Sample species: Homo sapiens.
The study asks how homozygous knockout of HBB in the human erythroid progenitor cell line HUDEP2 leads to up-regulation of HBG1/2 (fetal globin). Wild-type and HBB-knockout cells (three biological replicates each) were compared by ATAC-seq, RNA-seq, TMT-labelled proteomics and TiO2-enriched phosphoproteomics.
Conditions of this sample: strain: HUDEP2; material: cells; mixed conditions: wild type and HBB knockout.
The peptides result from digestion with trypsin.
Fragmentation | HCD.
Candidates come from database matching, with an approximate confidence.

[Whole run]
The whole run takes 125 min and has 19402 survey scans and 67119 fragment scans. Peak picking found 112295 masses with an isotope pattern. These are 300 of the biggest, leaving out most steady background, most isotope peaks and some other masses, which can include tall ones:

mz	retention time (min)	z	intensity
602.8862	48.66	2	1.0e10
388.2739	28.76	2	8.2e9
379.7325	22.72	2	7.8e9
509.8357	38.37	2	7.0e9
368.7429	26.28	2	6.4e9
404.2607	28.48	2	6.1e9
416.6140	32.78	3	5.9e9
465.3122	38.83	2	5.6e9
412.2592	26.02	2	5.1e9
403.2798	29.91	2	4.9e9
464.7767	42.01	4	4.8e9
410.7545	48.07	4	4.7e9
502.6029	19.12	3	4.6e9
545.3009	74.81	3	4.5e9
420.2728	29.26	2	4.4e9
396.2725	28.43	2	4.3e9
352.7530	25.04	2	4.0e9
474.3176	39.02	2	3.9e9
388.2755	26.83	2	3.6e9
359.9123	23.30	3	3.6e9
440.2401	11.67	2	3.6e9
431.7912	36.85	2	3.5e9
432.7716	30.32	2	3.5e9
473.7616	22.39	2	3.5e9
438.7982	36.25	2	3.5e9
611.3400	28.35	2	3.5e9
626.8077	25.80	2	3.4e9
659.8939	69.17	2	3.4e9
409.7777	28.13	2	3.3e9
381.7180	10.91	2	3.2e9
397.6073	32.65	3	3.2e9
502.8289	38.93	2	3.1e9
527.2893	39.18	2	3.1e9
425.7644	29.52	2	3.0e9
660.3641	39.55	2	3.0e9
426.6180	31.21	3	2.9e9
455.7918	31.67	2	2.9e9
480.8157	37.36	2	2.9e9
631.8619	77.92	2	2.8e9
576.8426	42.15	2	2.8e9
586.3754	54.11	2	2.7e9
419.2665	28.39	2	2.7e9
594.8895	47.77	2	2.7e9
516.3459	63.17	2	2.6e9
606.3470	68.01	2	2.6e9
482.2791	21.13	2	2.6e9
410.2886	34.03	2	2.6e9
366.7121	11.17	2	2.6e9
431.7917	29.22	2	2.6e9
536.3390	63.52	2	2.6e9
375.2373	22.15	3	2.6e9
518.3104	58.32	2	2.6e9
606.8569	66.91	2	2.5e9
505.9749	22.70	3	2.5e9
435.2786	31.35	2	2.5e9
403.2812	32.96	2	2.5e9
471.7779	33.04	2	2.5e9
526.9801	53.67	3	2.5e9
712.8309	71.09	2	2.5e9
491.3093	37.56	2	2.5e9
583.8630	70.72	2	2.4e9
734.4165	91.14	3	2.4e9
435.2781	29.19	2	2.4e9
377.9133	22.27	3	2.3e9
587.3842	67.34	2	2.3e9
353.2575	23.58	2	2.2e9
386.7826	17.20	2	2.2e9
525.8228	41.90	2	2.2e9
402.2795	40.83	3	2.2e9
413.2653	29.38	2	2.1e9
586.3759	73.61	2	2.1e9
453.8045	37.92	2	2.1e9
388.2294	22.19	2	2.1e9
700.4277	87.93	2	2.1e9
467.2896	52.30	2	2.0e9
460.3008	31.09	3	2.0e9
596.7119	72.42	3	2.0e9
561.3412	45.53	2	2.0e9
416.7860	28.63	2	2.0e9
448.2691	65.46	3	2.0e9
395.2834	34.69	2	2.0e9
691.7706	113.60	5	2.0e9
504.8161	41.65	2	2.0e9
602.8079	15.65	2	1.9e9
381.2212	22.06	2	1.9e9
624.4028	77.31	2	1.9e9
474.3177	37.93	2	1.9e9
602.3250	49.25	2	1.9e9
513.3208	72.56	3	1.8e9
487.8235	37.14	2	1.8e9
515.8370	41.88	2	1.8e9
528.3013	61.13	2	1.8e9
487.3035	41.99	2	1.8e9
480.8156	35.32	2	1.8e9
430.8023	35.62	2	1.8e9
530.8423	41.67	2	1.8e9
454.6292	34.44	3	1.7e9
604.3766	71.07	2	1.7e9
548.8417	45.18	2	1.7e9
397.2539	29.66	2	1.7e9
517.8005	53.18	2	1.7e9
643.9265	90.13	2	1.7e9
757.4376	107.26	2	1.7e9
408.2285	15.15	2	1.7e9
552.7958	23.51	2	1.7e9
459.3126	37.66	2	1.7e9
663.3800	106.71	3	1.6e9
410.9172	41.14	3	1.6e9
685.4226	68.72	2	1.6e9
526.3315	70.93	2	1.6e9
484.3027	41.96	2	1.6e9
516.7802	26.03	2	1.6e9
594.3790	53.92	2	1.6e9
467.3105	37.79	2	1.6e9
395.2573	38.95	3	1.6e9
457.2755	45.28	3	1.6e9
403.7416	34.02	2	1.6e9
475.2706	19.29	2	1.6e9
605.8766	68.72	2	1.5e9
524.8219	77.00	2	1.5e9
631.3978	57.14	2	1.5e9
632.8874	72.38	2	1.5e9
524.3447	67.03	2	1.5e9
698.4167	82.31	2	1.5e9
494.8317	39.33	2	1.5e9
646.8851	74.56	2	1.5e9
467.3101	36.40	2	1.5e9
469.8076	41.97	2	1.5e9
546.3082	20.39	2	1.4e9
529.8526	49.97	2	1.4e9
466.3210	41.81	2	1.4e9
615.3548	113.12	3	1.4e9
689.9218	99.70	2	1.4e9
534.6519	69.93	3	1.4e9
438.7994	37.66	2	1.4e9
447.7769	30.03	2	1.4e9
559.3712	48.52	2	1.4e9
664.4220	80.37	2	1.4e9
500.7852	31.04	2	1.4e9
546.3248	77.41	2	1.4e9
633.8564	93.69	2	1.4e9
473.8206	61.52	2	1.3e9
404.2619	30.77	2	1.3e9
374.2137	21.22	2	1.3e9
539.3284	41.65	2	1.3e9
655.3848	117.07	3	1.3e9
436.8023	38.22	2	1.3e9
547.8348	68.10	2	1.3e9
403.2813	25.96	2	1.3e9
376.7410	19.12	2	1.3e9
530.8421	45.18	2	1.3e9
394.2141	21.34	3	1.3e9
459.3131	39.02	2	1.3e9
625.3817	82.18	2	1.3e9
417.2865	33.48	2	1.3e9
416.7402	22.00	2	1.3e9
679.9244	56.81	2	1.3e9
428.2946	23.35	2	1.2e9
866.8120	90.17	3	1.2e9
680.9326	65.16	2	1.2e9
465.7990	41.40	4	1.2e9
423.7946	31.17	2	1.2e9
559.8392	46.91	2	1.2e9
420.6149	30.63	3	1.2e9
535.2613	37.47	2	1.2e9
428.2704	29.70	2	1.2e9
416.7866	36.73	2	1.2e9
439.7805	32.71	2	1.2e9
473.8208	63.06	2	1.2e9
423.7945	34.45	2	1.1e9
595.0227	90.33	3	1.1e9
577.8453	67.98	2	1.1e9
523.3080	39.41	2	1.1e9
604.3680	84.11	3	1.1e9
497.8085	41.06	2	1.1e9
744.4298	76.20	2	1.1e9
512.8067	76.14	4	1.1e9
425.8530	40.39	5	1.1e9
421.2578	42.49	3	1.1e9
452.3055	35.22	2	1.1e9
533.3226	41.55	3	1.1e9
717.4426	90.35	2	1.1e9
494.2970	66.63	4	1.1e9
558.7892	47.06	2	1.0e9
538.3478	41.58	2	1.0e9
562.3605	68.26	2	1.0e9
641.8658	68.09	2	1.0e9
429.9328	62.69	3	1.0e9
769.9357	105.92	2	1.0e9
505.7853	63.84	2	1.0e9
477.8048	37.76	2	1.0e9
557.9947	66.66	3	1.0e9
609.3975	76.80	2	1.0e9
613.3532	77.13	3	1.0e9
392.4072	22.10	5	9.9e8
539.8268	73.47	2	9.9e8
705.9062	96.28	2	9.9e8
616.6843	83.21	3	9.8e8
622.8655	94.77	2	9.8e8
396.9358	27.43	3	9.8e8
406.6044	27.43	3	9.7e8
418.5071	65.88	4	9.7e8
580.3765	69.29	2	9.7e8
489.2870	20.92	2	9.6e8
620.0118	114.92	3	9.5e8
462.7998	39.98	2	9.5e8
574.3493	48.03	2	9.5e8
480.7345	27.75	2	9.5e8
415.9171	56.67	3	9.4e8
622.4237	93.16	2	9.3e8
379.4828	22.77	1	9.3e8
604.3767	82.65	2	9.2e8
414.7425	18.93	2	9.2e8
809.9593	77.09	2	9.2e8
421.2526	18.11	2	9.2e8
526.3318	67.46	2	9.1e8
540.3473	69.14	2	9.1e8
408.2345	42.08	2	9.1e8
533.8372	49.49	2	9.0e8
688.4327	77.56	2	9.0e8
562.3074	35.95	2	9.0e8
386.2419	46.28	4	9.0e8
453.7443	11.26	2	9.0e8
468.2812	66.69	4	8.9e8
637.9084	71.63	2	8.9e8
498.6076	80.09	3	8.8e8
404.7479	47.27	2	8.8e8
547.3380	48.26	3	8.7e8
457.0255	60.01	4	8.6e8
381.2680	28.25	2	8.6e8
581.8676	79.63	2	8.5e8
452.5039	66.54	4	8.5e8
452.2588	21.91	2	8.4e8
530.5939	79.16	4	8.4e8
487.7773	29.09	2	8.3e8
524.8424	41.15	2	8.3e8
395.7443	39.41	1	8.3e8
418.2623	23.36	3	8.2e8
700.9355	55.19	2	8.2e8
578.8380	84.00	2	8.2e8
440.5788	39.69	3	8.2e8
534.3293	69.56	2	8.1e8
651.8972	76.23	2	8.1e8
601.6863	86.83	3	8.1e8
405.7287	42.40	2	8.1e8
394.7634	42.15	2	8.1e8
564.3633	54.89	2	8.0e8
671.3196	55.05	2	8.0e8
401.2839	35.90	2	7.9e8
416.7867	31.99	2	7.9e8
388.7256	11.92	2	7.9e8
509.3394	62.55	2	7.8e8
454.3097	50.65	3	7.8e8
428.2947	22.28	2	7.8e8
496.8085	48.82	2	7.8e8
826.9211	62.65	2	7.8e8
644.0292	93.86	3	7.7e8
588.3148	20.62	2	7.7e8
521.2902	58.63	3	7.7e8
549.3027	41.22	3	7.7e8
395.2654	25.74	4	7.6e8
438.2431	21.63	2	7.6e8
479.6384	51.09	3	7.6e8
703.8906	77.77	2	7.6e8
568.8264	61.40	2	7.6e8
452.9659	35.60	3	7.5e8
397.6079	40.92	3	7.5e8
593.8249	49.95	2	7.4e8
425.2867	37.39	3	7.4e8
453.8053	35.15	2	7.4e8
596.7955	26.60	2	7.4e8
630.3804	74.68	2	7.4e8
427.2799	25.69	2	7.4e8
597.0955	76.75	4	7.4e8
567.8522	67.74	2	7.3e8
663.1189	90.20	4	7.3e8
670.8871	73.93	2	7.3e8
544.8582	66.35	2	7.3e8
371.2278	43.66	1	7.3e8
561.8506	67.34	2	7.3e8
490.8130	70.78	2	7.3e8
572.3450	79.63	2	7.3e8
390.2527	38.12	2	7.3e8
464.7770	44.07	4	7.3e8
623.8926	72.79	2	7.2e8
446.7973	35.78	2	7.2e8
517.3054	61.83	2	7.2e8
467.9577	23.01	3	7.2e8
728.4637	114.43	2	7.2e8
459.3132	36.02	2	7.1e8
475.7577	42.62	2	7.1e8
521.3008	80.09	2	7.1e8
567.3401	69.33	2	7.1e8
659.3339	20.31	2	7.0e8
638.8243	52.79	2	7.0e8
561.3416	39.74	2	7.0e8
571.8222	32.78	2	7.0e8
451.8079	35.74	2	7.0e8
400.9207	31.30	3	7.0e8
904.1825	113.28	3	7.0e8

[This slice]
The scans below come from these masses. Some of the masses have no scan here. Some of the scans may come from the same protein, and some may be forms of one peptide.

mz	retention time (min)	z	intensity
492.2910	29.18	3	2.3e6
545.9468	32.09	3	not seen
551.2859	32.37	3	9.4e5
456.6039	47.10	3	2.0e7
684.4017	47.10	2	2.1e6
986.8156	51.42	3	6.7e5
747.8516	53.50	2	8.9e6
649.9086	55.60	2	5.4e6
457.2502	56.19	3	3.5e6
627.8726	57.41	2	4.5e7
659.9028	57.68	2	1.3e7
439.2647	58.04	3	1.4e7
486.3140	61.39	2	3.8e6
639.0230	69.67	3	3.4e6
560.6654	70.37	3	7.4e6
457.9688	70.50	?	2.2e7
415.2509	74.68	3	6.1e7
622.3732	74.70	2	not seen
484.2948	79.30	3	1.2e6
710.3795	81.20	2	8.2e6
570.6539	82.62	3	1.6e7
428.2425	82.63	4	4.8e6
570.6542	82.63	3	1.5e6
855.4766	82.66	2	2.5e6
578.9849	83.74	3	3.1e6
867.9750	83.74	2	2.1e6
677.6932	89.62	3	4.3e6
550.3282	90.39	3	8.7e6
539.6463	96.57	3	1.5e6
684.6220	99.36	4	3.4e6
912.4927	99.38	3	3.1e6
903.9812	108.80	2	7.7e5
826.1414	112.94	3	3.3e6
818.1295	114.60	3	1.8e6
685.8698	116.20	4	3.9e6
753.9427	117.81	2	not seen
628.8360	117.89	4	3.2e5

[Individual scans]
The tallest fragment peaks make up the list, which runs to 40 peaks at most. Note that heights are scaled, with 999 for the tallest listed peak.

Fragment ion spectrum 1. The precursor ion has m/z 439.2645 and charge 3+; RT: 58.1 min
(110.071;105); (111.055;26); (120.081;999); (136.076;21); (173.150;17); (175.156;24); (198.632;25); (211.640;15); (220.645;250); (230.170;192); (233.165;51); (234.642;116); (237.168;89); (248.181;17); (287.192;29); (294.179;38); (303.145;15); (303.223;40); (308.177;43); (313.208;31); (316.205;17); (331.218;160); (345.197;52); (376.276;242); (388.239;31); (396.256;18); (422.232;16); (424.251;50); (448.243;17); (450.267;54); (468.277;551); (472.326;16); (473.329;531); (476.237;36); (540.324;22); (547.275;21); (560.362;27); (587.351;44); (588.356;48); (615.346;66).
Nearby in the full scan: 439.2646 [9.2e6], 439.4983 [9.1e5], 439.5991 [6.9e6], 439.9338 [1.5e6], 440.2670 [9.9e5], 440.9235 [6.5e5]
Peptide call: (tmt)-THFLDPK(tmt) (0.99)
Annotation: imm(H) 110.071 | imm(F) 120.081 | whole tag 230.170 | b2++ 234.642 | y2++ 237.168 | a1 303.223 | b3++ 308.177 | b1 331.218 | y1 376.276 | b5++ 422.232 | b2-H2O 450.267 | b2 468.277 | y2 473.329 | a3 587.351 | y3 588.356 | b3 615.346

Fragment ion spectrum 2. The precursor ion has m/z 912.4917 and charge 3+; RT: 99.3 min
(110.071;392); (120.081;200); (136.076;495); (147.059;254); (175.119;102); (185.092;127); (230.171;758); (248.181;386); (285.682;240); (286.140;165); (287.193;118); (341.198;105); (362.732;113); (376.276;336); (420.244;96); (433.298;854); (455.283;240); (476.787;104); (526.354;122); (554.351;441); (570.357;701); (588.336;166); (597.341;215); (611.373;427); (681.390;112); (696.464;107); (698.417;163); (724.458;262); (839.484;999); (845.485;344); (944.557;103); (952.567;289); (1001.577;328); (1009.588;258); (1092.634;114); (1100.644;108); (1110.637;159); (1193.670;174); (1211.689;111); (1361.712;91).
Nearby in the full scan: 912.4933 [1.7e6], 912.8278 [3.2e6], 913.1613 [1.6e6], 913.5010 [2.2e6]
Peptide call: [+229.1629]-GPAVGIDLGTTYSC[+71.0371]VGVFQHGK[+229.1629] (0.90)
Annotation: imm(H) 110.071 | imm(F) 120.081 | imm(Y) 136.076 | whole tag 230.171 | y3++ 285.682 | int(GID) 286.140 | b1 287.193 | y4-NH3++ 341.198 | y1 376.276 | y2 433.298 | b3 455.283 | a4 526.354 | b4 554.351 | y3 570.357 | b5 611.373 | y4-NH3 681.390 | a6 696.464 | y4 698.417 | b6 724.458 | b7 839.484 | y5 845.485 | y6 944.557 | b8 952.567 | y7 1001.577 | b9 1009.588 | b10-H2O 1092.634 | y8 1100.644 | b10 1110.637 | b11-H2O 1193.670 | b11 1211.689 | y10 1361.712

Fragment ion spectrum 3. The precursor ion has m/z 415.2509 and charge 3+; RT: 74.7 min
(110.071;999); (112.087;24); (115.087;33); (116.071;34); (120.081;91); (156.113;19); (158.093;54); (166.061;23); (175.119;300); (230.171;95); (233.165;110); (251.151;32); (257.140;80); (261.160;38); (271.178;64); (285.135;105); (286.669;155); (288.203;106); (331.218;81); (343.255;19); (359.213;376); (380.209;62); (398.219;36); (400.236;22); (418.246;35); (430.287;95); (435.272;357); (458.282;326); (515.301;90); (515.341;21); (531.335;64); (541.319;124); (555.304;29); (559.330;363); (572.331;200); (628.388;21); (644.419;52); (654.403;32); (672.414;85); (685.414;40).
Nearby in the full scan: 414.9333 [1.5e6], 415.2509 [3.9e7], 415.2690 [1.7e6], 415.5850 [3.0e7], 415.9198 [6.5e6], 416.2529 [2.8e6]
Peptide call: (tmt)-EVTLHFLR (0.99)
Annotation: imm(H) 110.071 | imm(R-NH3) 112.087 | imm(F) 120.081 | y1-NH3 158.093 | y1 175.119 | whole tag 230.171 | int(FL-CO) 233.165 | int(LH) 251.151 | int(HF-CO) 257.140 | int(FL) 261.160 | y2-NH3 271.178 | int(HF) 285.135 | y4++ 286.669 | y2 288.203 | a1 331.218 | b1 359.213 | int(LHF) 398.219 | y3-NH3 418.246 | a2 430.287 | y3 435.272 | b2 458.282 | a3 531.335 | b3-H2O 541.319 | y4-NH3 555.304 | b3 559.330 | y4 572.331 | a4 644.419 | b4-H2O 654.403 | b4 672.414 | y5 685.414

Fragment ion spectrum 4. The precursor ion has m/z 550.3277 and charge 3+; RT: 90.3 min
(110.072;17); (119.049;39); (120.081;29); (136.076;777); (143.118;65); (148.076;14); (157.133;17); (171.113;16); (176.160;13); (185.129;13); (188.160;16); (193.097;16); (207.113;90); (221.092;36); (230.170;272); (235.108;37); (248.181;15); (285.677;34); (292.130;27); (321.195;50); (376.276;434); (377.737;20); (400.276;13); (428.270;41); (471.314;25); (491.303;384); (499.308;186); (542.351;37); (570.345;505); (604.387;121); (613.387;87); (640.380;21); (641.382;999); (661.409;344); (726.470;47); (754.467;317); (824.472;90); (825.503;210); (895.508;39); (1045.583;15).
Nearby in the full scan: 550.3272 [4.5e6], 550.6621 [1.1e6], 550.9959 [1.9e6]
Peptide call: (tmt)-PTAAAIAYGLDK(tmt) (0.75) / (tmt)-PTAAALAYGLDK(tmt) (0.25)
These differ only by I and L, which have the same mass.
Annotation for the first candidate: imm(Y) 136.076 | int(GL-CO) 143.118 | int(AI-CO) 157.133 | int(GL) 171.113 | int(AI) 185.129 | int(YG-CO) 193.097 | int(AY-CO) 207.113 | int(YG) 221.092 | whole tag 230.170 | int(AY) 235.108 | int(AYG) 292.130 | y1 376.276 | a2 400.276 | b2 428.270 | a3 471.314 | y2 491.303 | b3 499.308 | a4 542.351 | b4 570.345 | y3 604.387 | a5 613.387 | b5 641.382 | y4 661.409 | a6 726.470 | b6 754.467 | y5 824.472 | b7 825.503 | y6 895.508 | b9 1045.583

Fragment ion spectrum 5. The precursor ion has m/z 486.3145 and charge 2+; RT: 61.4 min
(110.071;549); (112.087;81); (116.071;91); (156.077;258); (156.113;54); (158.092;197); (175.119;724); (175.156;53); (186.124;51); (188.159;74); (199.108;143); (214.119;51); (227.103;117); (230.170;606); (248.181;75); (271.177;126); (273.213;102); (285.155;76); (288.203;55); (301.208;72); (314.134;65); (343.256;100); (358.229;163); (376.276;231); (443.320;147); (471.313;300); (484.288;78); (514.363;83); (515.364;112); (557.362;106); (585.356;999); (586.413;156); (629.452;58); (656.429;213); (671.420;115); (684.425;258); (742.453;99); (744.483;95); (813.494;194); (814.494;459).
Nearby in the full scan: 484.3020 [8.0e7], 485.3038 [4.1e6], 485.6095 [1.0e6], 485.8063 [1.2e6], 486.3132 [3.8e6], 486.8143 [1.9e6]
Peptide call: (tmt)-AGLNVLR (0.99)
Annotation: imm(R-NH3) 112.087 | y1-NH3 158.092 | y1 175.119 | int(NV-CO) 186.124 | int(NV) 214.119 | whole tag 230.170 | y2-NH3 271.177 | a1 273.213 | int(GLN) 285.155 | y2 288.203 | b1 301.208 | b2 358.229 | a3 443.320 | b3 471.313 | y4-NH3 484.288 | a4 557.362 | b4 585.356 | a5 656.429 | y6 671.420 | b5 684.425

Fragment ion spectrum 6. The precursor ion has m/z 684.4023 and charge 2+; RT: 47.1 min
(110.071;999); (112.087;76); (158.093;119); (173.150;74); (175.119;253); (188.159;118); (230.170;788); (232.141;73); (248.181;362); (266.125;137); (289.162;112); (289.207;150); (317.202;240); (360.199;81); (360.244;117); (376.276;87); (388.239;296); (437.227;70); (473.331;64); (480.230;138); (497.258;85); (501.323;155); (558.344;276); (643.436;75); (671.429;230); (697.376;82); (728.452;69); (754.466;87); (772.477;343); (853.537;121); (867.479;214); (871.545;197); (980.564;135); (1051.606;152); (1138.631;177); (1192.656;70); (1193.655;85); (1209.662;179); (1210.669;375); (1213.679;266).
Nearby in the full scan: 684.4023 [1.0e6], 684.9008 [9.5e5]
Peptide call: (tmt)-SALGITVHQGR (0.99)
Annotation: imm(H) 110.071 | imm(R-NH3) 112.087 | y1-NH3 158.093 | y1 175.119 | whole tag 230.170 | y2 232.141 | int(HQ) 266.125 | a1 289.207 | b1 317.202 | y3 360.199 | a2 360.244 | b2 388.239 | a3 473.331 | y4-NH3 480.230 | y4 497.258 | b3 501.323 | b4 558.344 | a5 643.436 | b5 671.429 | y6 697.376 | b6-H2O 754.466 | b6 772.477 | b7-H2O 853.537 | y8 867.479 | b7 871.545 | y9 980.564 | y10 1051.606

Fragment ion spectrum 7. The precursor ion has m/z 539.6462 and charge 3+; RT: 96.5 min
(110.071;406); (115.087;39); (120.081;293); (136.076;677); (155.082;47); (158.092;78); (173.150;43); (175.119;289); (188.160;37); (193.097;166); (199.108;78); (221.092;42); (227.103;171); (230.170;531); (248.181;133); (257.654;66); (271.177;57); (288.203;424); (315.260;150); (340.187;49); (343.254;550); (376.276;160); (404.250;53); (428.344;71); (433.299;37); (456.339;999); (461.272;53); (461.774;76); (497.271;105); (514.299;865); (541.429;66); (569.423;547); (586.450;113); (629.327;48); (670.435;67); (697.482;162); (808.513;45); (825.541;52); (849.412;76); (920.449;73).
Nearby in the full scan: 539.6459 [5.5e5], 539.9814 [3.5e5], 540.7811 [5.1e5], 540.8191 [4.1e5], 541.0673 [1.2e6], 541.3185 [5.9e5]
Peptide call: (tmt)-LLLQAGYDPELR (0.99)
Annotation: imm(Y) 136.076 | y1-NH3 158.092 | y1 175.119 | int(GY-CO) 193.097 | int(PE-CO) 199.108 | int(GY) 221.092 | int(PE) 227.103 | whole tag 230.170 | y4++ 257.654 | y2-NH3 271.177 | y2 288.203 | a1 315.260 | int(PEL) 340.187 | b1 343.254 | a2 428.344 | b2 456.339 | y4-NH3 497.271 | y4 514.299 | a3 541.429 | b3 569.423 | y5 629.327 | b4 697.482 | b6-NH3 808.513 | b6 825.541 | y7 849.412 | y8 920.449

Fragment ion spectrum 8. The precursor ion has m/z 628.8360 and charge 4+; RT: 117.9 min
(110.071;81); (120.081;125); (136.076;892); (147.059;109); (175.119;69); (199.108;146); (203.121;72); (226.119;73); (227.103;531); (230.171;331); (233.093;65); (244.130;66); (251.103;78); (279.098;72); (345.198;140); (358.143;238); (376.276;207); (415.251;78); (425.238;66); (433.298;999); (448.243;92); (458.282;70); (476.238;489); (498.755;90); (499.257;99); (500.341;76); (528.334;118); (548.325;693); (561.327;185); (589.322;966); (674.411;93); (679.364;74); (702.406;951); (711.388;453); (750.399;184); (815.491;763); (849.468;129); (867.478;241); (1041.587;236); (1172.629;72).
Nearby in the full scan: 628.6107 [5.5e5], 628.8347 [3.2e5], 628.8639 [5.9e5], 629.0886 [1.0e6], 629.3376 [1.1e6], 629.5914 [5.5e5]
Peptide call: (tmt)-DMIILPEMVGSMVGVYN(deam)GK(tmt) (0.99)
Annotation: imm(Y) 136.076 | int(PE-CO) 199.108 | int(VGS-H2O) 226.119 | int(PE) 227.103 | whole tag 230.171 | int(VGS) 244.130 | int(YN(deam)-CO) 251.103 | int(YN(deam)) 279.098 | b1 345.198 | int(PEM) 358.143 | y1 376.276 | y2 433.298 | a2 448.243 | b2 476.238 | y3 548.325 | a3 561.327 | b3 589.322 | a4 674.411 | b4 702.406 | y4 711.388 | b5 815.491 | y6 867.478 | b7 1041.587 | b8 1172.629

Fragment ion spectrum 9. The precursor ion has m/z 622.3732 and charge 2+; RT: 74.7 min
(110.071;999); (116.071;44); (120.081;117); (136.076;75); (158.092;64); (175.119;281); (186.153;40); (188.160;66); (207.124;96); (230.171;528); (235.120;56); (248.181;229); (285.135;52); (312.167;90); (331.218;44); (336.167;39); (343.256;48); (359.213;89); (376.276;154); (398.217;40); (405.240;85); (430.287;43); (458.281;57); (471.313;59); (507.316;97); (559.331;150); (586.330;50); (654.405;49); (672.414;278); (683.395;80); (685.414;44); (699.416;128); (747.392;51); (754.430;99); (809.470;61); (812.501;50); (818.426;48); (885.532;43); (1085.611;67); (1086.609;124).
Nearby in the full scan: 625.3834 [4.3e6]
Same neutral mass as scan 3, in a different charge state and at about the same time. Recurring here: scan 3's b1, b2, b3, b4, y1 and y5.
Peptide call: (tmt)-EVTLHFLR (0.99)
Annotation: imm(H) 110.071 | imm(F) 120.081 | y1-NH3 158.092 | y1 175.119 | whole tag 230.171 | int(HF) 285.135 | a1 331.218 | b1 359.213 | int(LHF) 398.217 | b5++ 405.240 | a2 430.287 | b2 458.281 | b3 559.331 | b4-H2O 654.405 | b4 672.414 | y5 685.414 | b5 809.470 | y7 885.532
Probable second peptide in the scan: (tmt)-LQM(ox)EAPHIIVGTPGR (3+, m/z 622.01): b2 471.313 | y6 586.330 | y7 699.416 | b4 747.392 | y8 812.501 | b5 818.426

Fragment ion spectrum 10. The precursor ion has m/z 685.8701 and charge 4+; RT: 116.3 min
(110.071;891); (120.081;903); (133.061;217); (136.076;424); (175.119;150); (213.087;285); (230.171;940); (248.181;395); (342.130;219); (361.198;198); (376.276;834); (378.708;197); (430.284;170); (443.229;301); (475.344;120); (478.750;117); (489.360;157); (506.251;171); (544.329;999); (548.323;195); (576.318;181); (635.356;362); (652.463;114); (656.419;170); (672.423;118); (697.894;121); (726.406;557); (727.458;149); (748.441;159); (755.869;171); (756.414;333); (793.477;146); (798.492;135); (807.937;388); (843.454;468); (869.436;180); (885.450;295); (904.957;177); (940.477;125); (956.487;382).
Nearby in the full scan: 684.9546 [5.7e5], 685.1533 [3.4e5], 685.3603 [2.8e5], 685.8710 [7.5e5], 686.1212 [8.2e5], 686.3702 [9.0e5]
Peptide call: no confident match

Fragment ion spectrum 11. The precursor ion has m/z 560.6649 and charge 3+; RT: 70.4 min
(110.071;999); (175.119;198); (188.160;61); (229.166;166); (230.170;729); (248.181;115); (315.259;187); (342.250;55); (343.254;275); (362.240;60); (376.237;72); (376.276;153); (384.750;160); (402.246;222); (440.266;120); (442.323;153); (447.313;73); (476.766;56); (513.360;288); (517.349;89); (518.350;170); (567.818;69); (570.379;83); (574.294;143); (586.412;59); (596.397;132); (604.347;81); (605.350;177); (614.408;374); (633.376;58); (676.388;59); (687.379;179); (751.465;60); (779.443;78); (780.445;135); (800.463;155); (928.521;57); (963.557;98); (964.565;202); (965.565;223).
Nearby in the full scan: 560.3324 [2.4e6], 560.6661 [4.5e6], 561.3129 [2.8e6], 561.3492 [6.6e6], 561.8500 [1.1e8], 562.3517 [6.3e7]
Peptide call: (tmt)-IVATHQLLGDVQR as its M+1 isotope (0.99)
Annotation: imm(H) 110.071 | y1 175.119 | whole tag 230.170 | a1 315.259 | b1 343.254 | b5++ 376.237 | y3 402.246 | b6++ 440.266 | b2 442.323 | b3 513.360 | y5 574.294 | a4 586.412 | b4-H2O 596.397 | b4 614.408 | y6 687.379 | b5 751.465 | y7 800.463 | y8 928.521

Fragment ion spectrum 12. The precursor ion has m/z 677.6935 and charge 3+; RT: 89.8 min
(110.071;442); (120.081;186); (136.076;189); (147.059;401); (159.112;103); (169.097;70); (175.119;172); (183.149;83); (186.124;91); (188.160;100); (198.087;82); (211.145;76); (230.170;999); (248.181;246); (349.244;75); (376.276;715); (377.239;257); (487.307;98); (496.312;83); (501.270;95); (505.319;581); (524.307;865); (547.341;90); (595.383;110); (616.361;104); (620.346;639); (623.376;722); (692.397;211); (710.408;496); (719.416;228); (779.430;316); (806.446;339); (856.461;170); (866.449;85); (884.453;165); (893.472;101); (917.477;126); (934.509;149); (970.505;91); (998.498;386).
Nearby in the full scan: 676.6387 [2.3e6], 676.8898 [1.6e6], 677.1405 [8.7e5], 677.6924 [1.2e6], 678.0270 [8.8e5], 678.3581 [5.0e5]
Peptide call: [+229.1629]-FFVSC[+71.0371]NVQSVDEK[+229.1629] (0.90)
Annotation: imm(F) 120.081 | whole tag 230.170 | a1 349.244 | y1 376.276 | b1 377.239 | y2-H2O 487.307 | a2 496.312 | y2 505.319 | b2 524.307 | a3 595.383 | y3 620.346 | b3 623.376 | b4-H2O 692.397 | b4 710.408 | y4 719.416 | y5 806.446 | a5 856.461 | b5-H2O 866.449 | b5 884.453 | y6-NH3 917.477 | y6 934.509 | a6 970.505 | b6 998.498

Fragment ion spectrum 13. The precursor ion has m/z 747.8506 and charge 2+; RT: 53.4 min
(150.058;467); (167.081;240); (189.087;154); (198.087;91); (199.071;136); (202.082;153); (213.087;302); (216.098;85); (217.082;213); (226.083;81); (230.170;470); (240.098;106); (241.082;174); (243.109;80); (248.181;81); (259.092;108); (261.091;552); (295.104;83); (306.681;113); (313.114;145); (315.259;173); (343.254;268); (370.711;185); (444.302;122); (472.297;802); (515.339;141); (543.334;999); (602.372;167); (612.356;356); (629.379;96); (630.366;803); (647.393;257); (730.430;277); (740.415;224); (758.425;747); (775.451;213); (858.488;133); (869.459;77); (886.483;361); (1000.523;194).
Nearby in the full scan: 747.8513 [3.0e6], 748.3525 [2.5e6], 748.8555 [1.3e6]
Peptide call: (tmt)-LEASQQNSEEM (0.99)
Annotation: y1 150.058 | int(SE-CO) 189.087 | int(SQ-H2O) 198.087 | int(SE-H2O) 199.071 | int(NS) 202.082 | int(SQ) 216.098 | int(SE) 217.082 | whole tag 230.170 | int(EE-H2O) 241.082 | int(QN) 243.109 | int(EE) 259.092 | y2-H2O 261.091 | a1 315.259 | b1 343.254 | a2 444.302 | b2 472.297 | a3 515.339 | b3 543.334 | a4 602.372 | b4-H2O 612.356 | b4 630.366 | a5 730.430 | b5-H2O 740.415 | b5 758.425 | a6 858.488 | b6-NH3 869.459 | b6 886.483 | b7 1000.523

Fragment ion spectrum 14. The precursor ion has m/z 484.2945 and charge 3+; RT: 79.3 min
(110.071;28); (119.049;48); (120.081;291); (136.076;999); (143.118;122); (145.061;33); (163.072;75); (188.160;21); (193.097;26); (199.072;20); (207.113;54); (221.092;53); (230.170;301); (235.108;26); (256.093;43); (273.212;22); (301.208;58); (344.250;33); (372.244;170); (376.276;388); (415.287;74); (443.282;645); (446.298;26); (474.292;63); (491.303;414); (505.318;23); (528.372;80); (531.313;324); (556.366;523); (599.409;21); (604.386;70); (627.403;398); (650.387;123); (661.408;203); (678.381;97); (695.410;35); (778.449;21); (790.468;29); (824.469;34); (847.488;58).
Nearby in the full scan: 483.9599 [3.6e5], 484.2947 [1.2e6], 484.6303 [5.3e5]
Peptide call: (tmt)-AAAIAYGLDK(tmt) (0.75) / (tmt)-AAALAYGLDK(tmt) (0.25)
These differ only by I and L, which have the same mass.
Annotation for the first candidate: imm(Y) 136.076 | int(YG-CO) 193.097 | int(AY-CO) 207.113 | int(YG) 221.092 | whole tag 230.170 | int(AY) 235.108 | a1 273.212 | b1 301.208 | a2 344.250 | b2 372.244 | y1 376.276 | a3 415.287 | b3 443.282 | y2 491.303 | a4 528.372 | y8-H2O++ 531.313 | b4 556.366 | a5 599.409 | y3 604.386 | b5 627.403 | y4 661.408 | b6 790.468 | y5 824.469 | b7 847.488

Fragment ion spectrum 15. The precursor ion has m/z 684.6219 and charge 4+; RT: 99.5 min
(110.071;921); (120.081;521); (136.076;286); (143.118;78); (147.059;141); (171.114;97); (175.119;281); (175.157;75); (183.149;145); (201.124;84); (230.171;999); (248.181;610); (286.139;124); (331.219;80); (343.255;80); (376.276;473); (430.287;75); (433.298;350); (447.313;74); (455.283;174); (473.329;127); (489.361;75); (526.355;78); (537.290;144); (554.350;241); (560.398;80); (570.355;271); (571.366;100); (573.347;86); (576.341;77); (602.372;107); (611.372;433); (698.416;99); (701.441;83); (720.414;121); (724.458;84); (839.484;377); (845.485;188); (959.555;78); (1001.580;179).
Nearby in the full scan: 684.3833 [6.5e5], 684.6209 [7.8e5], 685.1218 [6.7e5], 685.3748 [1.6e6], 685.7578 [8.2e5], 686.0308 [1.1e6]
The same neutral mass as scan 2, at another charge and at about the same time. The peaks in common include scan 2's b6, b7, y1, y2, y3, y4, y5 and y7.
Peptide call: [+229.1629]-GPAVGIDLGTTYSC[+71.0371]VGVFQHGK[+229.1629] (0.90)
Annotation: imm(H) 110.071 | imm(F) 120.081 | imm(Y) 136.076 | int(AV-CO) 143.118 | int(AV) 171.114 | whole tag 230.171 | int(GID) 286.139 | y1 376.276 | y2 433.298 | b3 455.283 | a4 526.355 | b4 554.350 | y3 570.355 | b5 611.372 | y4 698.416 | b6 724.458 | b7 839.484 | y5 845.485 | y7 1001.580

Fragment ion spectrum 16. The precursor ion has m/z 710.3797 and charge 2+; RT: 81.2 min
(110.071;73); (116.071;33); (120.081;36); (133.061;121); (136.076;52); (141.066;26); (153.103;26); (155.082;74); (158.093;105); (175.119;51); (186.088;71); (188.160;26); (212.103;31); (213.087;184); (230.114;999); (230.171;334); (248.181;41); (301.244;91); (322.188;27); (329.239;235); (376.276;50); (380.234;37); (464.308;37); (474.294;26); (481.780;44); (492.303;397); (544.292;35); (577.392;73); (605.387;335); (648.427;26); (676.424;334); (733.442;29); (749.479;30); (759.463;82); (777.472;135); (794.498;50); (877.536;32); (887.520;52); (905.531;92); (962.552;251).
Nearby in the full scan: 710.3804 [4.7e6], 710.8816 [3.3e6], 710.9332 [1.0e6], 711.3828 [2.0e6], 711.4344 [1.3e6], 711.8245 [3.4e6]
Peptide call: (tmt)-VYIATQGPMPN (0.99)
Annotation: y1 133.061 | imm(Y) 136.076 | int(GP) 155.082 | int(QG-CO) 158.093 | int(QG) 186.088 | y2-H2O 212.103 | y2-NH3 213.087 | y2 230.114 | whole tag 230.171 | a1 301.244 | b1 329.239 | a2 464.308 | b2-H2O 474.294 | b2 492.303 | a3 577.392 | b3 605.387 | a4 648.427 | b4 676.424 | a5 749.479 | b5-H2O 759.463 | b5 777.472 | a6 877.536 | b6-H2O 887.520 | b6 905.531 | b7 962.552

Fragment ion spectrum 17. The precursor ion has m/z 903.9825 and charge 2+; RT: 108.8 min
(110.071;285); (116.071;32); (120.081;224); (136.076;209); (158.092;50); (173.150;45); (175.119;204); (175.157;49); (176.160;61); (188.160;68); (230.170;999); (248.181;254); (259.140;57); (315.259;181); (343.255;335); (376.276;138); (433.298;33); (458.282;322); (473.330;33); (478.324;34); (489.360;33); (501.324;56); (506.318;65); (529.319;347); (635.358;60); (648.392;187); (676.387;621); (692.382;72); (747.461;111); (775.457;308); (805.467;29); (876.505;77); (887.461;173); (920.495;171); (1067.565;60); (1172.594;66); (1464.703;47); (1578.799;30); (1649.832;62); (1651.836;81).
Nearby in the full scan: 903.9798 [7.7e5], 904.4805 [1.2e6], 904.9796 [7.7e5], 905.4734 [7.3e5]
Peptide call: (tmt)-LYEGIDFYTSITR (0.99)
Annotation: imm(F) 120.081 | imm(Y) 136.076 | y1-NH3 158.092 | y1 175.119 | whole tag 230.170 | y2-NH3 259.140 | a1 315.259 | b1 343.255 | a2 478.324 | b2 506.318 | b3 635.358 | b4 692.382 | b5 805.467 | y7 887.461 | b6 920.495 | b7 1067.565 | y10 1172.594 | y12 1464.703

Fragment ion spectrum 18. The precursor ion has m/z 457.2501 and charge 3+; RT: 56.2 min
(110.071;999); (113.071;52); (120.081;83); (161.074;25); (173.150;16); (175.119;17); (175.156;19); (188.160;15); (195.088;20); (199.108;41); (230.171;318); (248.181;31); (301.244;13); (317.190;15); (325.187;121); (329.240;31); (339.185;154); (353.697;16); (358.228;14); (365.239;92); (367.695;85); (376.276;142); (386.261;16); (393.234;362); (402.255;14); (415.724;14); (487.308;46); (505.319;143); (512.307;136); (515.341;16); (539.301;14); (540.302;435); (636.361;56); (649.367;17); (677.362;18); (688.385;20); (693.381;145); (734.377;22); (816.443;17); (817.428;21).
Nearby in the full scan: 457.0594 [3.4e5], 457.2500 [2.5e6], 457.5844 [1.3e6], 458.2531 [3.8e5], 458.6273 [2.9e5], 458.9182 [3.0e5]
Peptide call: (tmt)-YFHGMEK(tmt) (0.99)
Annotation: imm(H) 110.071 | imm(F) 120.081 | int(HG) 195.088 | whole tag 230.171 | b3++ 339.185 | a1 365.239 | b4++ 367.695 | y1 376.276 | b1 393.234 | y5++ 415.724 | y2-H2O 487.308 | y2 505.319 | a2 512.307 | b2 540.302 | y3 636.361 | a3 649.367 | b3 677.362 | y4 693.381 | b4 734.377

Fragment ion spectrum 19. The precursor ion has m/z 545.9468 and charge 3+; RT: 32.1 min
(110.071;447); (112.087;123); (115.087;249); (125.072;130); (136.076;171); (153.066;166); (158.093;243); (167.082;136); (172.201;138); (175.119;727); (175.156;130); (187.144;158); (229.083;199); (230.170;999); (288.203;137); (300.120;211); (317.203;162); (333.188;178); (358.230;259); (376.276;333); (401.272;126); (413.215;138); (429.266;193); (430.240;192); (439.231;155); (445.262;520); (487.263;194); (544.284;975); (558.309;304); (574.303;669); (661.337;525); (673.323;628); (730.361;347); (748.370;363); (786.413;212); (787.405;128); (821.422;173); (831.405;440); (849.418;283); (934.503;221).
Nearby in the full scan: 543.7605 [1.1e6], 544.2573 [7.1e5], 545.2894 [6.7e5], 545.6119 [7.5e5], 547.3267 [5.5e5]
Peptide call: (tmt)-SQESSTLEGGPSAR as its M+1 isotope (0.99)
Annotation: imm(R-NH3) 112.087 | y1-NH3 158.093 | y1 175.119 | whole tag 230.170 | b1 317.203 | y3 333.188 | y4-NH3 413.215 | y4 430.240 | b2 445.262 | y5 487.263 | y6 544.284 | b3 574.303 | b4 661.337 | y7 673.323 | b5-H2O 730.361 | b5 748.370 | y8 786.413 | a6 821.422 | b6-H2O 831.405 | b6 849.418

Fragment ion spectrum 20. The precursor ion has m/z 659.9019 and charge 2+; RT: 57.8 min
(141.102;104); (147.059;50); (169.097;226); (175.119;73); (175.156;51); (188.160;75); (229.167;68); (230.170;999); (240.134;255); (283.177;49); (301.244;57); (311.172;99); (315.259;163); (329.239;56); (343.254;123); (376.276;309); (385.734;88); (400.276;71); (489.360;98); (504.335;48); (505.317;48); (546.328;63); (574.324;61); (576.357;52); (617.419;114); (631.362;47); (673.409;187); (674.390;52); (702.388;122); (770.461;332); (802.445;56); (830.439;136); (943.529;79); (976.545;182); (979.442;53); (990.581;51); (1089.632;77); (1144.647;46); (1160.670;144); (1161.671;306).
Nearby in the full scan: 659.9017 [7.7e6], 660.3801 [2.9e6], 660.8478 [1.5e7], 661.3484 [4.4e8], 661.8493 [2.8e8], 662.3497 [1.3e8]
Peptide call: [+229.1629]-IGC[+71.0371]QQLK[+229.1629] (0.90)
Annotation: whole tag 230.170 | a1 315.259 | b1 343.254 | y1 376.276 | b2 400.276 | y2 489.360 | a3 546.328 | b3 574.324 | y3 617.419 | a4 674.390 | b4 702.388 | a5 802.445 | b5 830.439 | b6 943.529 | y6 976.545

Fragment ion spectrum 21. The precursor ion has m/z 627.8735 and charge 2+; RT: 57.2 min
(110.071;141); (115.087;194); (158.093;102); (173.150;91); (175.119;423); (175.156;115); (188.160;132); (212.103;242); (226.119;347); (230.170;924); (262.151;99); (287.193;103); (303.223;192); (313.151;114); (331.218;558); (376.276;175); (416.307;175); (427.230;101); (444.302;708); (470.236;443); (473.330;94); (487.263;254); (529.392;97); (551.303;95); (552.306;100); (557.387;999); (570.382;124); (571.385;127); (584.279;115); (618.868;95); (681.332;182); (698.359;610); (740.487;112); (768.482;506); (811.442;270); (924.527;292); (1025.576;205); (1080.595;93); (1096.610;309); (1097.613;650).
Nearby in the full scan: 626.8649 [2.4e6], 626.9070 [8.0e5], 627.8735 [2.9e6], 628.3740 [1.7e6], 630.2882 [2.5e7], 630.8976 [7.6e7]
Peptide call: (tmt)-TILPNPQSR (0.99)
Annotation: y1-NH3 158.093 | y1 175.119 | int(PN) 212.103 | int(PQ) 226.119 | whole tag 230.170 | y2 262.151 | a1 303.223 | int(PQS) 313.151 | b1 331.218 | a2 416.307 | b2 444.302 | y4-NH3 470.236 | y4 487.263 | a3 529.392 | b3 557.387 | y5-NH3 584.279 | prec-H2O++ 618.868 | y6-NH3 681.332 | y6 698.359 | a5 740.487 | b5 768.482 | y7 811.442 | y8 924.527

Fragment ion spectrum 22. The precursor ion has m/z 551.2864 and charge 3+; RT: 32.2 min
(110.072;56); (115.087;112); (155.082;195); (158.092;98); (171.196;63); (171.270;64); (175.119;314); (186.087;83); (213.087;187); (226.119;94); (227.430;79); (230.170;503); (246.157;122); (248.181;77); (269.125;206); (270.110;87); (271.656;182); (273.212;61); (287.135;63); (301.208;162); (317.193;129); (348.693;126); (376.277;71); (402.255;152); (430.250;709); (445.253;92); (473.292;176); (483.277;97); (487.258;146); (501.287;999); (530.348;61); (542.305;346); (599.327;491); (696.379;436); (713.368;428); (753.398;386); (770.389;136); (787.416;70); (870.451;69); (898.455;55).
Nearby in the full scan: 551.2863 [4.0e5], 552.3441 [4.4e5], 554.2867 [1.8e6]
Peptide call: (tmt)-AEAPDGQGPGPQAAR as its M+1 isotope (0.99)
Annotation: int(GP) 155.082 | y1-NH3 158.092 | y1 175.119 | int(GQ) 186.087 | int(PD) 213.087 | int(PQ) 226.119 | whole tag 230.170 | y2 246.157 | int(PDG) 270.110 | y5++ 271.656 | a1 273.212 | b1 301.208 | y3 317.193 | y7++ 348.693 | a2 402.255 | b2 430.250 | y4 445.253 | a3 473.292 | b3-H2O 483.277 | b3 501.287 | y5 542.305 | y6 599.327 | y7 696.379 | b5 713.368 | y8 753.398 | b6 770.389 | a7 870.451 | b7 898.455

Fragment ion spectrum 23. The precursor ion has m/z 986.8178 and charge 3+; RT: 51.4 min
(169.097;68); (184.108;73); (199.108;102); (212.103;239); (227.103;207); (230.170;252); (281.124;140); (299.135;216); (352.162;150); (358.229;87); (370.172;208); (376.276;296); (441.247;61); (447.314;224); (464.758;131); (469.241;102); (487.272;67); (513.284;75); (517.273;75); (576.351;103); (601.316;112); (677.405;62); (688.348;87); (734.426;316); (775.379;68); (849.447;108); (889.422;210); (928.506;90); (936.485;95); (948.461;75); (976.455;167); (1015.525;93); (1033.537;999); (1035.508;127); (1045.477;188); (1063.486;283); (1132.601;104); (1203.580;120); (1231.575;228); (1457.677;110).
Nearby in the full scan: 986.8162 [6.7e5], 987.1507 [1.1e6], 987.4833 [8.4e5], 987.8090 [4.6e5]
Peptide call: (tmt)-QENSSNSSPAPEPNSAVPSDGTEAK(tmt) (0.99)
Annotation: int(PA) 169.097 | int(PN-CO) 184.108 | int(PE-CO) 199.108 | int(PN) 212.103 | int(PE) 227.103 | whole tag 230.170 | int(PNS-H2O) 281.124 | int(PNS) 299.135 | b1 358.229 | int(PNSA) 370.172 | y1 376.276 | y2 447.314 | int(PNSAV) 469.241 | b2 487.272 | y8++ 517.273 | y3 576.351 | b3 601.316 | y4 677.405 | b4 688.348 | y5 734.426 | b5 775.379 | y6 849.447 | b6 889.422 | y7 936.485 | a7 948.461 | b7 976.455 | y8-H2O 1015.525 | y8 1033.537 | y19++ 1035.508 | b8-H2O 1045.477 | b8 1063.486 | y9 1132.601 | a10 1203.580 | b10 1231.575 | b12 1457.677

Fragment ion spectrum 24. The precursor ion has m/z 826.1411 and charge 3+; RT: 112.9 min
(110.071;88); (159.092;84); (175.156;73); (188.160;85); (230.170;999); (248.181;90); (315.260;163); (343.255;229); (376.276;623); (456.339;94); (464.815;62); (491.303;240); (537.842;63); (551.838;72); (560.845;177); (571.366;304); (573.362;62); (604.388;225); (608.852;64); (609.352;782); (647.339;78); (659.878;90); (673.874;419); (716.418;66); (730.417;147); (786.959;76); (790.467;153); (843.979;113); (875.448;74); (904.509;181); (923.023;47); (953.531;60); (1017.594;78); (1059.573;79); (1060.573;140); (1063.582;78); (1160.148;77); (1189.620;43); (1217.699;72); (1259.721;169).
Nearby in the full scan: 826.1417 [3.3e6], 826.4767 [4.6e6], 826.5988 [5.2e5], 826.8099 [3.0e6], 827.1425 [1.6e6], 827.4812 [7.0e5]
Peptide call: [+229.1629]-ILDK[+229.1629]C[+71.0371]N[+0.9840]EIINWLDK[+229.1629] (0.90)
Annotation: imm(W) 159.092 | whole tag 230.170 | a1 315.260 | b1 343.255 | y1 376.276 | b2 456.339 | b4++ 464.815 | y2 491.303 | b5++ 551.838 | b3 571.366 | y3 604.388 | b6++ 609.352 | int(DK[+229.1629]C[+71.0371]) 647.339 | b7++ 673.874 | b8++ 730.417 | b9++ 786.959 | y4 790.467 | b10++ 843.979 | y5 904.509 | y11++ 953.531 | y6 1017.594 | b6 1217.699 | y8 1259.721

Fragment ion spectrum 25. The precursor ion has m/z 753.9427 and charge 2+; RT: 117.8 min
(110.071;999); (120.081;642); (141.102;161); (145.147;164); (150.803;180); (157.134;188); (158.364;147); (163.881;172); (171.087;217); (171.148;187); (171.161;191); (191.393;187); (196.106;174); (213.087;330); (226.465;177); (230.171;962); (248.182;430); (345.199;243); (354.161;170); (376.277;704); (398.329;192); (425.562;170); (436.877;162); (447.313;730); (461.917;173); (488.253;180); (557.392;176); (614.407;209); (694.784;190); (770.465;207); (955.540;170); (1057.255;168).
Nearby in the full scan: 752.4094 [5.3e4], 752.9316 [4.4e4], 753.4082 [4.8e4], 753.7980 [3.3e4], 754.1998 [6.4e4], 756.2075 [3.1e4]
Peptide call: no confident match

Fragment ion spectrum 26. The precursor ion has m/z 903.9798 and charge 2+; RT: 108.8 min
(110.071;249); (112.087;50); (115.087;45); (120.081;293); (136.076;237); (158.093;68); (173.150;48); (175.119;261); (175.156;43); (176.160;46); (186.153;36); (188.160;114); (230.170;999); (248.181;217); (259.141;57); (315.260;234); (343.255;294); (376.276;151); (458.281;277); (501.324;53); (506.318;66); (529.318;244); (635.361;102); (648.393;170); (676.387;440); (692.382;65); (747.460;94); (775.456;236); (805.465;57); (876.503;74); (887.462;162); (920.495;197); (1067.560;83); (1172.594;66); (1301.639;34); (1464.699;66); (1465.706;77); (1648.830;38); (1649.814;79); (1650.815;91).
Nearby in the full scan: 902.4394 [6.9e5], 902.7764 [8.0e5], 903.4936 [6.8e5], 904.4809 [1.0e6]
Same precursor as scan 17 and at about the same time. Shared peaks include that scan's b4, b5, b6, b7, y1, y7, y10 and y12.
Peptide call: (tmt)-LYEGIDFYTSITR (0.99)
Annotation: imm(R-NH3) 112.087 | imm(F) 120.081 | imm(Y) 136.076 | y1-NH3 158.093 | y1 175.119 | whole tag 230.170 | y2-NH3 259.141 | a1 315.260 | b1 343.255 | b2 506.318 | b3 635.361 | b4 692.382 | b5 805.465 | y7 887.462 | b6 920.495 | b7 1067.560 | y10 1172.594 | y11 1301.639 | y12 1464.699 | y12 13C 1465.706

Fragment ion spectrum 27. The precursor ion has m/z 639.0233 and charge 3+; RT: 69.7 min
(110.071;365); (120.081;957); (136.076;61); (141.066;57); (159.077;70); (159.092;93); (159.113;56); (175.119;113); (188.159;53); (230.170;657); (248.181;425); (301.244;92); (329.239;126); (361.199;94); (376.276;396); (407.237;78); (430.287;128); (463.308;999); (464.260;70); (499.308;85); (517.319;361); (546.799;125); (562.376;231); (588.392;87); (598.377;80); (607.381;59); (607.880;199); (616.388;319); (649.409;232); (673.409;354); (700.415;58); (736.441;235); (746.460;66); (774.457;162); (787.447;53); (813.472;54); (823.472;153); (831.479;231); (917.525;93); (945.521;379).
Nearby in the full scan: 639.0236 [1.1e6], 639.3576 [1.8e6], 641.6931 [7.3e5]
Peptide call: (tmt)-VTSVGTGNFSSSVSK(tmt) (0.99)
Annotation: imm(F) 120.081 | int(GT-H2O) 141.066 | int(GT) 159.077 | whole tag 230.170 | a1 301.244 | b1 329.239 | y1 376.276 | b2 430.287 | y2 463.308 | b3-H2O 499.308 | b3 517.319 | y3 562.376 | a4 588.392 | b4-H2O 598.377 | b4 616.388 | y4 649.409 | b5 673.409 | y5 736.441 | a6 746.460 | b6 774.457 | b7-H2O 813.472 | y6 823.472 | b7 831.479 | a8 917.525 | b8 945.521

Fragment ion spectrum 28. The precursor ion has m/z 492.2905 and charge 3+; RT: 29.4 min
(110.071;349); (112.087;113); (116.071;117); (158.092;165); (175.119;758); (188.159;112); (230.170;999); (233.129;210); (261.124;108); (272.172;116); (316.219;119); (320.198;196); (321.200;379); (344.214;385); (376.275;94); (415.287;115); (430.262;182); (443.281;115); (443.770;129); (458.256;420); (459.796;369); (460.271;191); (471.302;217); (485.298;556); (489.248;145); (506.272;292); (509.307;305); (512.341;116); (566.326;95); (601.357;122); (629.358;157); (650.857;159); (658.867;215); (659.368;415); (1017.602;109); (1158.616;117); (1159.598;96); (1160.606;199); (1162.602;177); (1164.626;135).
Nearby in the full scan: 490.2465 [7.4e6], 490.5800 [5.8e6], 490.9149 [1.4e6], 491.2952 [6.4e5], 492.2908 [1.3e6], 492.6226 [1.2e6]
Peptide call: (tmt)-NNPGK(tmt)PYAR (0.99)
Annotation: imm(R-NH3) 112.087 | y1-NH3 158.092 | y1 175.119 | whole tag 230.170 | a1 316.219 | b1 344.214 | a2 430.262 | b2 458.256 | b5++ 485.298 | y4-NH3 489.248 | y4 506.272 | y7++ 509.307 | int(PGK(tmt)) 512.341 | y8++ 566.326 | y7 1017.602

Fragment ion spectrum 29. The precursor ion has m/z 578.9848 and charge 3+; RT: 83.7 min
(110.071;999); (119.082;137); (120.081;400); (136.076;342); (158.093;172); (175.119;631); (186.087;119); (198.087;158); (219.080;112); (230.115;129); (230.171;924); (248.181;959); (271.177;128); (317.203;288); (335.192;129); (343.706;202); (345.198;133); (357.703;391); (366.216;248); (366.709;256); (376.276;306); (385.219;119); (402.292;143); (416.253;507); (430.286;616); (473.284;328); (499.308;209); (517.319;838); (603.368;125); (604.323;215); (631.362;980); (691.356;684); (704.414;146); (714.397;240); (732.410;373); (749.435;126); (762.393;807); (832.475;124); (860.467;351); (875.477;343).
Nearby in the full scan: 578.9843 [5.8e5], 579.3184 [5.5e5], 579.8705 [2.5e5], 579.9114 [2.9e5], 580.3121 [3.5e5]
Peptide call: (tmt)-SLSNTQLASMANLR (0.99)
Annotation: y1-NH3 158.093 | y1 175.119 | int(AN) 186.087 | int(SM) 219.080 | int(TQ) 230.115 | whole tag 230.171 | y2-NH3 271.177 | b1 317.203 | y3-NH3 385.219 | a2 402.292 | b2 430.286 | y4 473.284 | b3-H2O 499.308 | b3 517.319 | a4 603.368 | y5 604.323 | b4 631.362 | y6 691.356 | a5 704.414 | b5-H2O 714.397 | b5 732.410 | y7 762.393 | a6 832.475 | b6 860.467 | y8 875.477

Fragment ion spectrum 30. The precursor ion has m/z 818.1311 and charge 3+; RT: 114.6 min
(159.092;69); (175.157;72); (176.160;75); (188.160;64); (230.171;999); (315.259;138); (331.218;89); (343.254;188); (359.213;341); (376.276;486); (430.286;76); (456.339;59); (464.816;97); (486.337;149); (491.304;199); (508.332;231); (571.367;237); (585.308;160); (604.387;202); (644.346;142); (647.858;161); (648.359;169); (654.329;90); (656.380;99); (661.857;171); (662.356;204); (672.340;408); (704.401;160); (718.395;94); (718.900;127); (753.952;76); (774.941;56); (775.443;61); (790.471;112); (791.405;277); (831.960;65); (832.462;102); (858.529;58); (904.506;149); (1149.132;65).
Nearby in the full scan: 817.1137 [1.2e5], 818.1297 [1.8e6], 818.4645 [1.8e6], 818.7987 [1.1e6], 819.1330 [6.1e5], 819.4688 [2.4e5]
Peptide call: [+229.1629]-ILDK[+229.1629]C[+47.9847]NEIINWLDK[+229.1629] (0.40)
Annotation: imm(W) 159.092 | whole tag 230.171 | a1 315.259 | b1 343.254 | y1 376.276 | b2 456.339 | b4++ 464.816 | y2 491.304 | b3 571.367 | y3 604.387 | b7++ 661.857 | b7++ 13C 662.356 | b8++ 718.395 | b8++ 13C 718.900 | b9++ 774.941 | b9++ 13C 775.443 | y4 790.471 | b10++ 831.960 | b10++ 13C 832.462 | y5 904.506

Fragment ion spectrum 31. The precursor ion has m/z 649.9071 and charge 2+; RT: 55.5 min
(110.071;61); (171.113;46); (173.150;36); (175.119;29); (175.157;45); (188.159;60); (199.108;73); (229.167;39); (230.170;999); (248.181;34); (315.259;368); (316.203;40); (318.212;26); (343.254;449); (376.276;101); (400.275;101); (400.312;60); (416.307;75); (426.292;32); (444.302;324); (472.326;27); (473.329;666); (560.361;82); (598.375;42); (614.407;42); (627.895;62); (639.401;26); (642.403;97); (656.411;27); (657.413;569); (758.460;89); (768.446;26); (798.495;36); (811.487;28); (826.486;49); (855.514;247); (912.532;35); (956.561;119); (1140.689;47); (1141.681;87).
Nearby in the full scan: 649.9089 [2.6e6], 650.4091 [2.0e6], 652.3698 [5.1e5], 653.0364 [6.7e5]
Peptide call: (tmt)-ITPTPSPK(tmt) (0.99)
Annotation: int(TP-CO) 171.113 | int(TP) 199.108 | whole tag 230.170 | a1 315.259 | b1 343.254 | y1 376.276 | a2 416.307 | b2-H2O 426.292 | b2 444.302 | y2 473.329 | y3 560.361 | a4 614.407 | y4-H2O 639.401 | b4 642.403 | y4 657.413 | y5 758.460 | a6 798.495 | b6 826.486 | y6 855.514 | y7 956.561

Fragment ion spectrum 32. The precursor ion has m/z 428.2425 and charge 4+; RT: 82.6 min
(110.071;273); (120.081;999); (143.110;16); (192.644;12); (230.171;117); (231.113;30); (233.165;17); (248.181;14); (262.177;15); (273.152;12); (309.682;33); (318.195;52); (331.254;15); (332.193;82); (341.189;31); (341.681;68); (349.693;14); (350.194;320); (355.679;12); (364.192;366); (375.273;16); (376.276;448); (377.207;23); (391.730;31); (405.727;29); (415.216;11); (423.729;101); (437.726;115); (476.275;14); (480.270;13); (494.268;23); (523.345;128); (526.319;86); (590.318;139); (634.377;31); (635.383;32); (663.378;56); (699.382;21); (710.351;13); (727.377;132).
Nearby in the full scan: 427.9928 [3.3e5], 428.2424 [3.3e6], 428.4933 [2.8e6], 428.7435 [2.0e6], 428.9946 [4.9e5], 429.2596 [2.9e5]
Peptide call: (tmt)-M(ox)VNHFIAEFK(tmt) (0.99)
Annotation: imm(H) 110.071 | imm(F) 120.081 | whole tag 230.171 | y2++ 262.177 | b4-NH3++ 355.679 | b4++ 364.192 | y1 376.276 | b1 377.207 | b5++ 437.726 | b2 476.275 | b6++ 494.268 | y2 523.345 | b3-CH4SO 526.319 | b3 590.318 | y3-H2O 634.377 | b4-CH4SO 663.378 | a4 699.382 | b4-NH3 710.351 | b4 727.377

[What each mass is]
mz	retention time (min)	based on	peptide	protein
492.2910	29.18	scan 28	(tmt)-NNPGK(tmt)PYAR	TSEN54
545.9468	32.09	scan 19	(tmt)-SQESSTLEGGPSAR as its M+1 isotope	PPP1R12C
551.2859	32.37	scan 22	(tmt)-AEAPDGQGPGPQAAR as its M+1 isotope	PPP1R12C
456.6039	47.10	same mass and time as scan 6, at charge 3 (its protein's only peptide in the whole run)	(tmt)-SALGITVHQGR	KEAP1 (rests on one peptide)
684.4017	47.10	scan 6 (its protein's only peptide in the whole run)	(tmt)-SALGITVHQGR	KEAP1 (rests on one peptide)
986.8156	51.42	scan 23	(tmt)-QENSSNSSPAPEPNSAVPSDGTEAK(tmt)	BCL7A
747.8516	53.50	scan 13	(tmt)-LEASQQNSEEM	BCL7A
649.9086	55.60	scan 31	(tmt)-ITPTPSPK(tmt)	PPP1R12C
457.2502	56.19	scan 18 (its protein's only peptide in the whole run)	(tmt)-YFHGMEK(tmt)	PHF20 (rests on one peptide)
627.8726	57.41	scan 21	(tmt)-TILPNPQSR	PTPN7
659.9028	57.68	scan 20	[+229.1629]-IGC[+71.0371]QQLK[+229.1629]	PTPN7 (or a close relative)
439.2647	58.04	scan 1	(tmt)-THFLDPK(tmt)	THEM4
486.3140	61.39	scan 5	(tmt)-AGLNVLR	HSPA8 (or a close relative)
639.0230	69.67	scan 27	(tmt)-VTSVGTGNFSSSVSK(tmt)	LRIF1
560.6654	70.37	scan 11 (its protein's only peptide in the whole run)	(tmt)-IVATHQLLGDVQR as its M+1 isotope	PHF20 (rests on one peptide)
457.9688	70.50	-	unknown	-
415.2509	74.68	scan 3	(tmt)-EVTLHFLR	PTPN7
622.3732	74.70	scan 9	(tmt)-EVTLHFLR	PTPN7
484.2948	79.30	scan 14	(tmt)-AAAIAYGLDK(tmt) (I or L uncertain)	HSPA8 (or a close relative)
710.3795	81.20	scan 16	(tmt)-VYIATQGPMPN	PTPN7
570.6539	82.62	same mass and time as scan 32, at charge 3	(tmt)-M(ox)VNHFIAEFK(tmt)	HSPA8
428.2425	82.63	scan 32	(tmt)-M(ox)VNHFIAEFK(tmt)	HSPA8
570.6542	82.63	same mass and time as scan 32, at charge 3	(tmt)-M(ox)VNHFIAEFK(tmt)	HSPA8
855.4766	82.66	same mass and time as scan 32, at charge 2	(tmt)-M(ox)VNHFIAEFK(tmt)	HSPA8
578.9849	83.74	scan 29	(tmt)-SLSNTQLASMANLR	LRIF1
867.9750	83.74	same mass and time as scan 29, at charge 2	(tmt)-SLSNTQLASMANLR	LRIF1
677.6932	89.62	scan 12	[+229.1629]-FFVSC[+71.0371]NVQSVDEK[+229.1629]	THEM4
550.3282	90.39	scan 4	(tmt)-PTAAAIAYGLDK(tmt) (I or L uncertain)	HSPA8 (or a close relative)
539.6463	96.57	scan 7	(tmt)-LLLQAGYDPELR	PPP1R12C
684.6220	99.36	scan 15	[+229.1629]-GPAVGIDLGTTYSC[+71.0371]VGVFQHGK[+229.1629]	HSPA8
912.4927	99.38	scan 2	[+229.1629]-GPAVGIDLGTTYSC[+71.0371]VGVFQHGK[+229.1629]	HSPA8
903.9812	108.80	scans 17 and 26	(tmt)-LYEGIDFYTSITR	HSPA8 (or a close relative)
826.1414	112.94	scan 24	[+229.1629]-ILDK[+229.1629]C[+71.0371]N[+0.9840]EIINWLDK[+229.1629]	HSPA8
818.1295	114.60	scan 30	[+229.1629]-ILDK[+229.1629]C[+47.9847]NEIINWLDK[+229.1629] (only a guess)	HSPA8, if the peptide is right
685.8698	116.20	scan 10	unknown	-
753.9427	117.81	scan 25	unknown	-
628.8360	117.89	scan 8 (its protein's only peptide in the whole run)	(tmt)-DMIILPEMVGSMVGVYN(deam)GK(tmt)	RPS15 (rests on one peptide)

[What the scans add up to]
- Scans 1 and 12: 2 peptides of Acyl-coenzyme A thioesterase THEM4 (THEM4, Q5T1C6). These scans cover residues 92-98 and 208-220 of its 240 residues.
- Scans 2, 4, 5, 14, 15, 17, 24, 26 and 32: 7 peptides of Heat shock cognate 71 kDa protein (HSPA8, P11142). These scans cover residues 4-25, 165-171, 176-187, 237-246, 287-299 and 570-583 of its 646 residues. 4 of the peptides could also come from a close relative. Scan 30 may belong here too.
- Scans 3, 9, 16, 20 and 21: 4 peptides of Tyrosine-protein phosphatase non-receptor type 7 (PTPN7, P35236). These scans cover residues 69-76, 127-135, 164-174 and 306-312 of its 360 residues. 1 of the peptides could also come from a close relative.
- Scans 7, 19, 22 and 31: 4 peptides of Protein phosphatase 1 regulatory subunit 12C (PPP1R12C, Q9BZL4). These scans cover residues 245-256, 471-478, 609-623 and 647-660 of its 782 residues.
- Scans 11 and 18: 2 peptides of PHD finger protein 20 (PHF20, Q9BVI0). These scans cover residues 475-481 and 739-751 of its 1012 residues.
- Scans 13 and 23: 2 peptides of B-cell CLL/lymphoma 7 protein family member A (BCL7A, Q4VC05). These scans cover residues 107-131 and 200-210 of its 210 residues.
- Scans 27 and 29: 2 peptides of Ligand-dependent nuclear receptor-interacting factor 1 (LRIF1, Q5T3J3). These scans cover residues 120-134 and 428-441 of its 769 residues.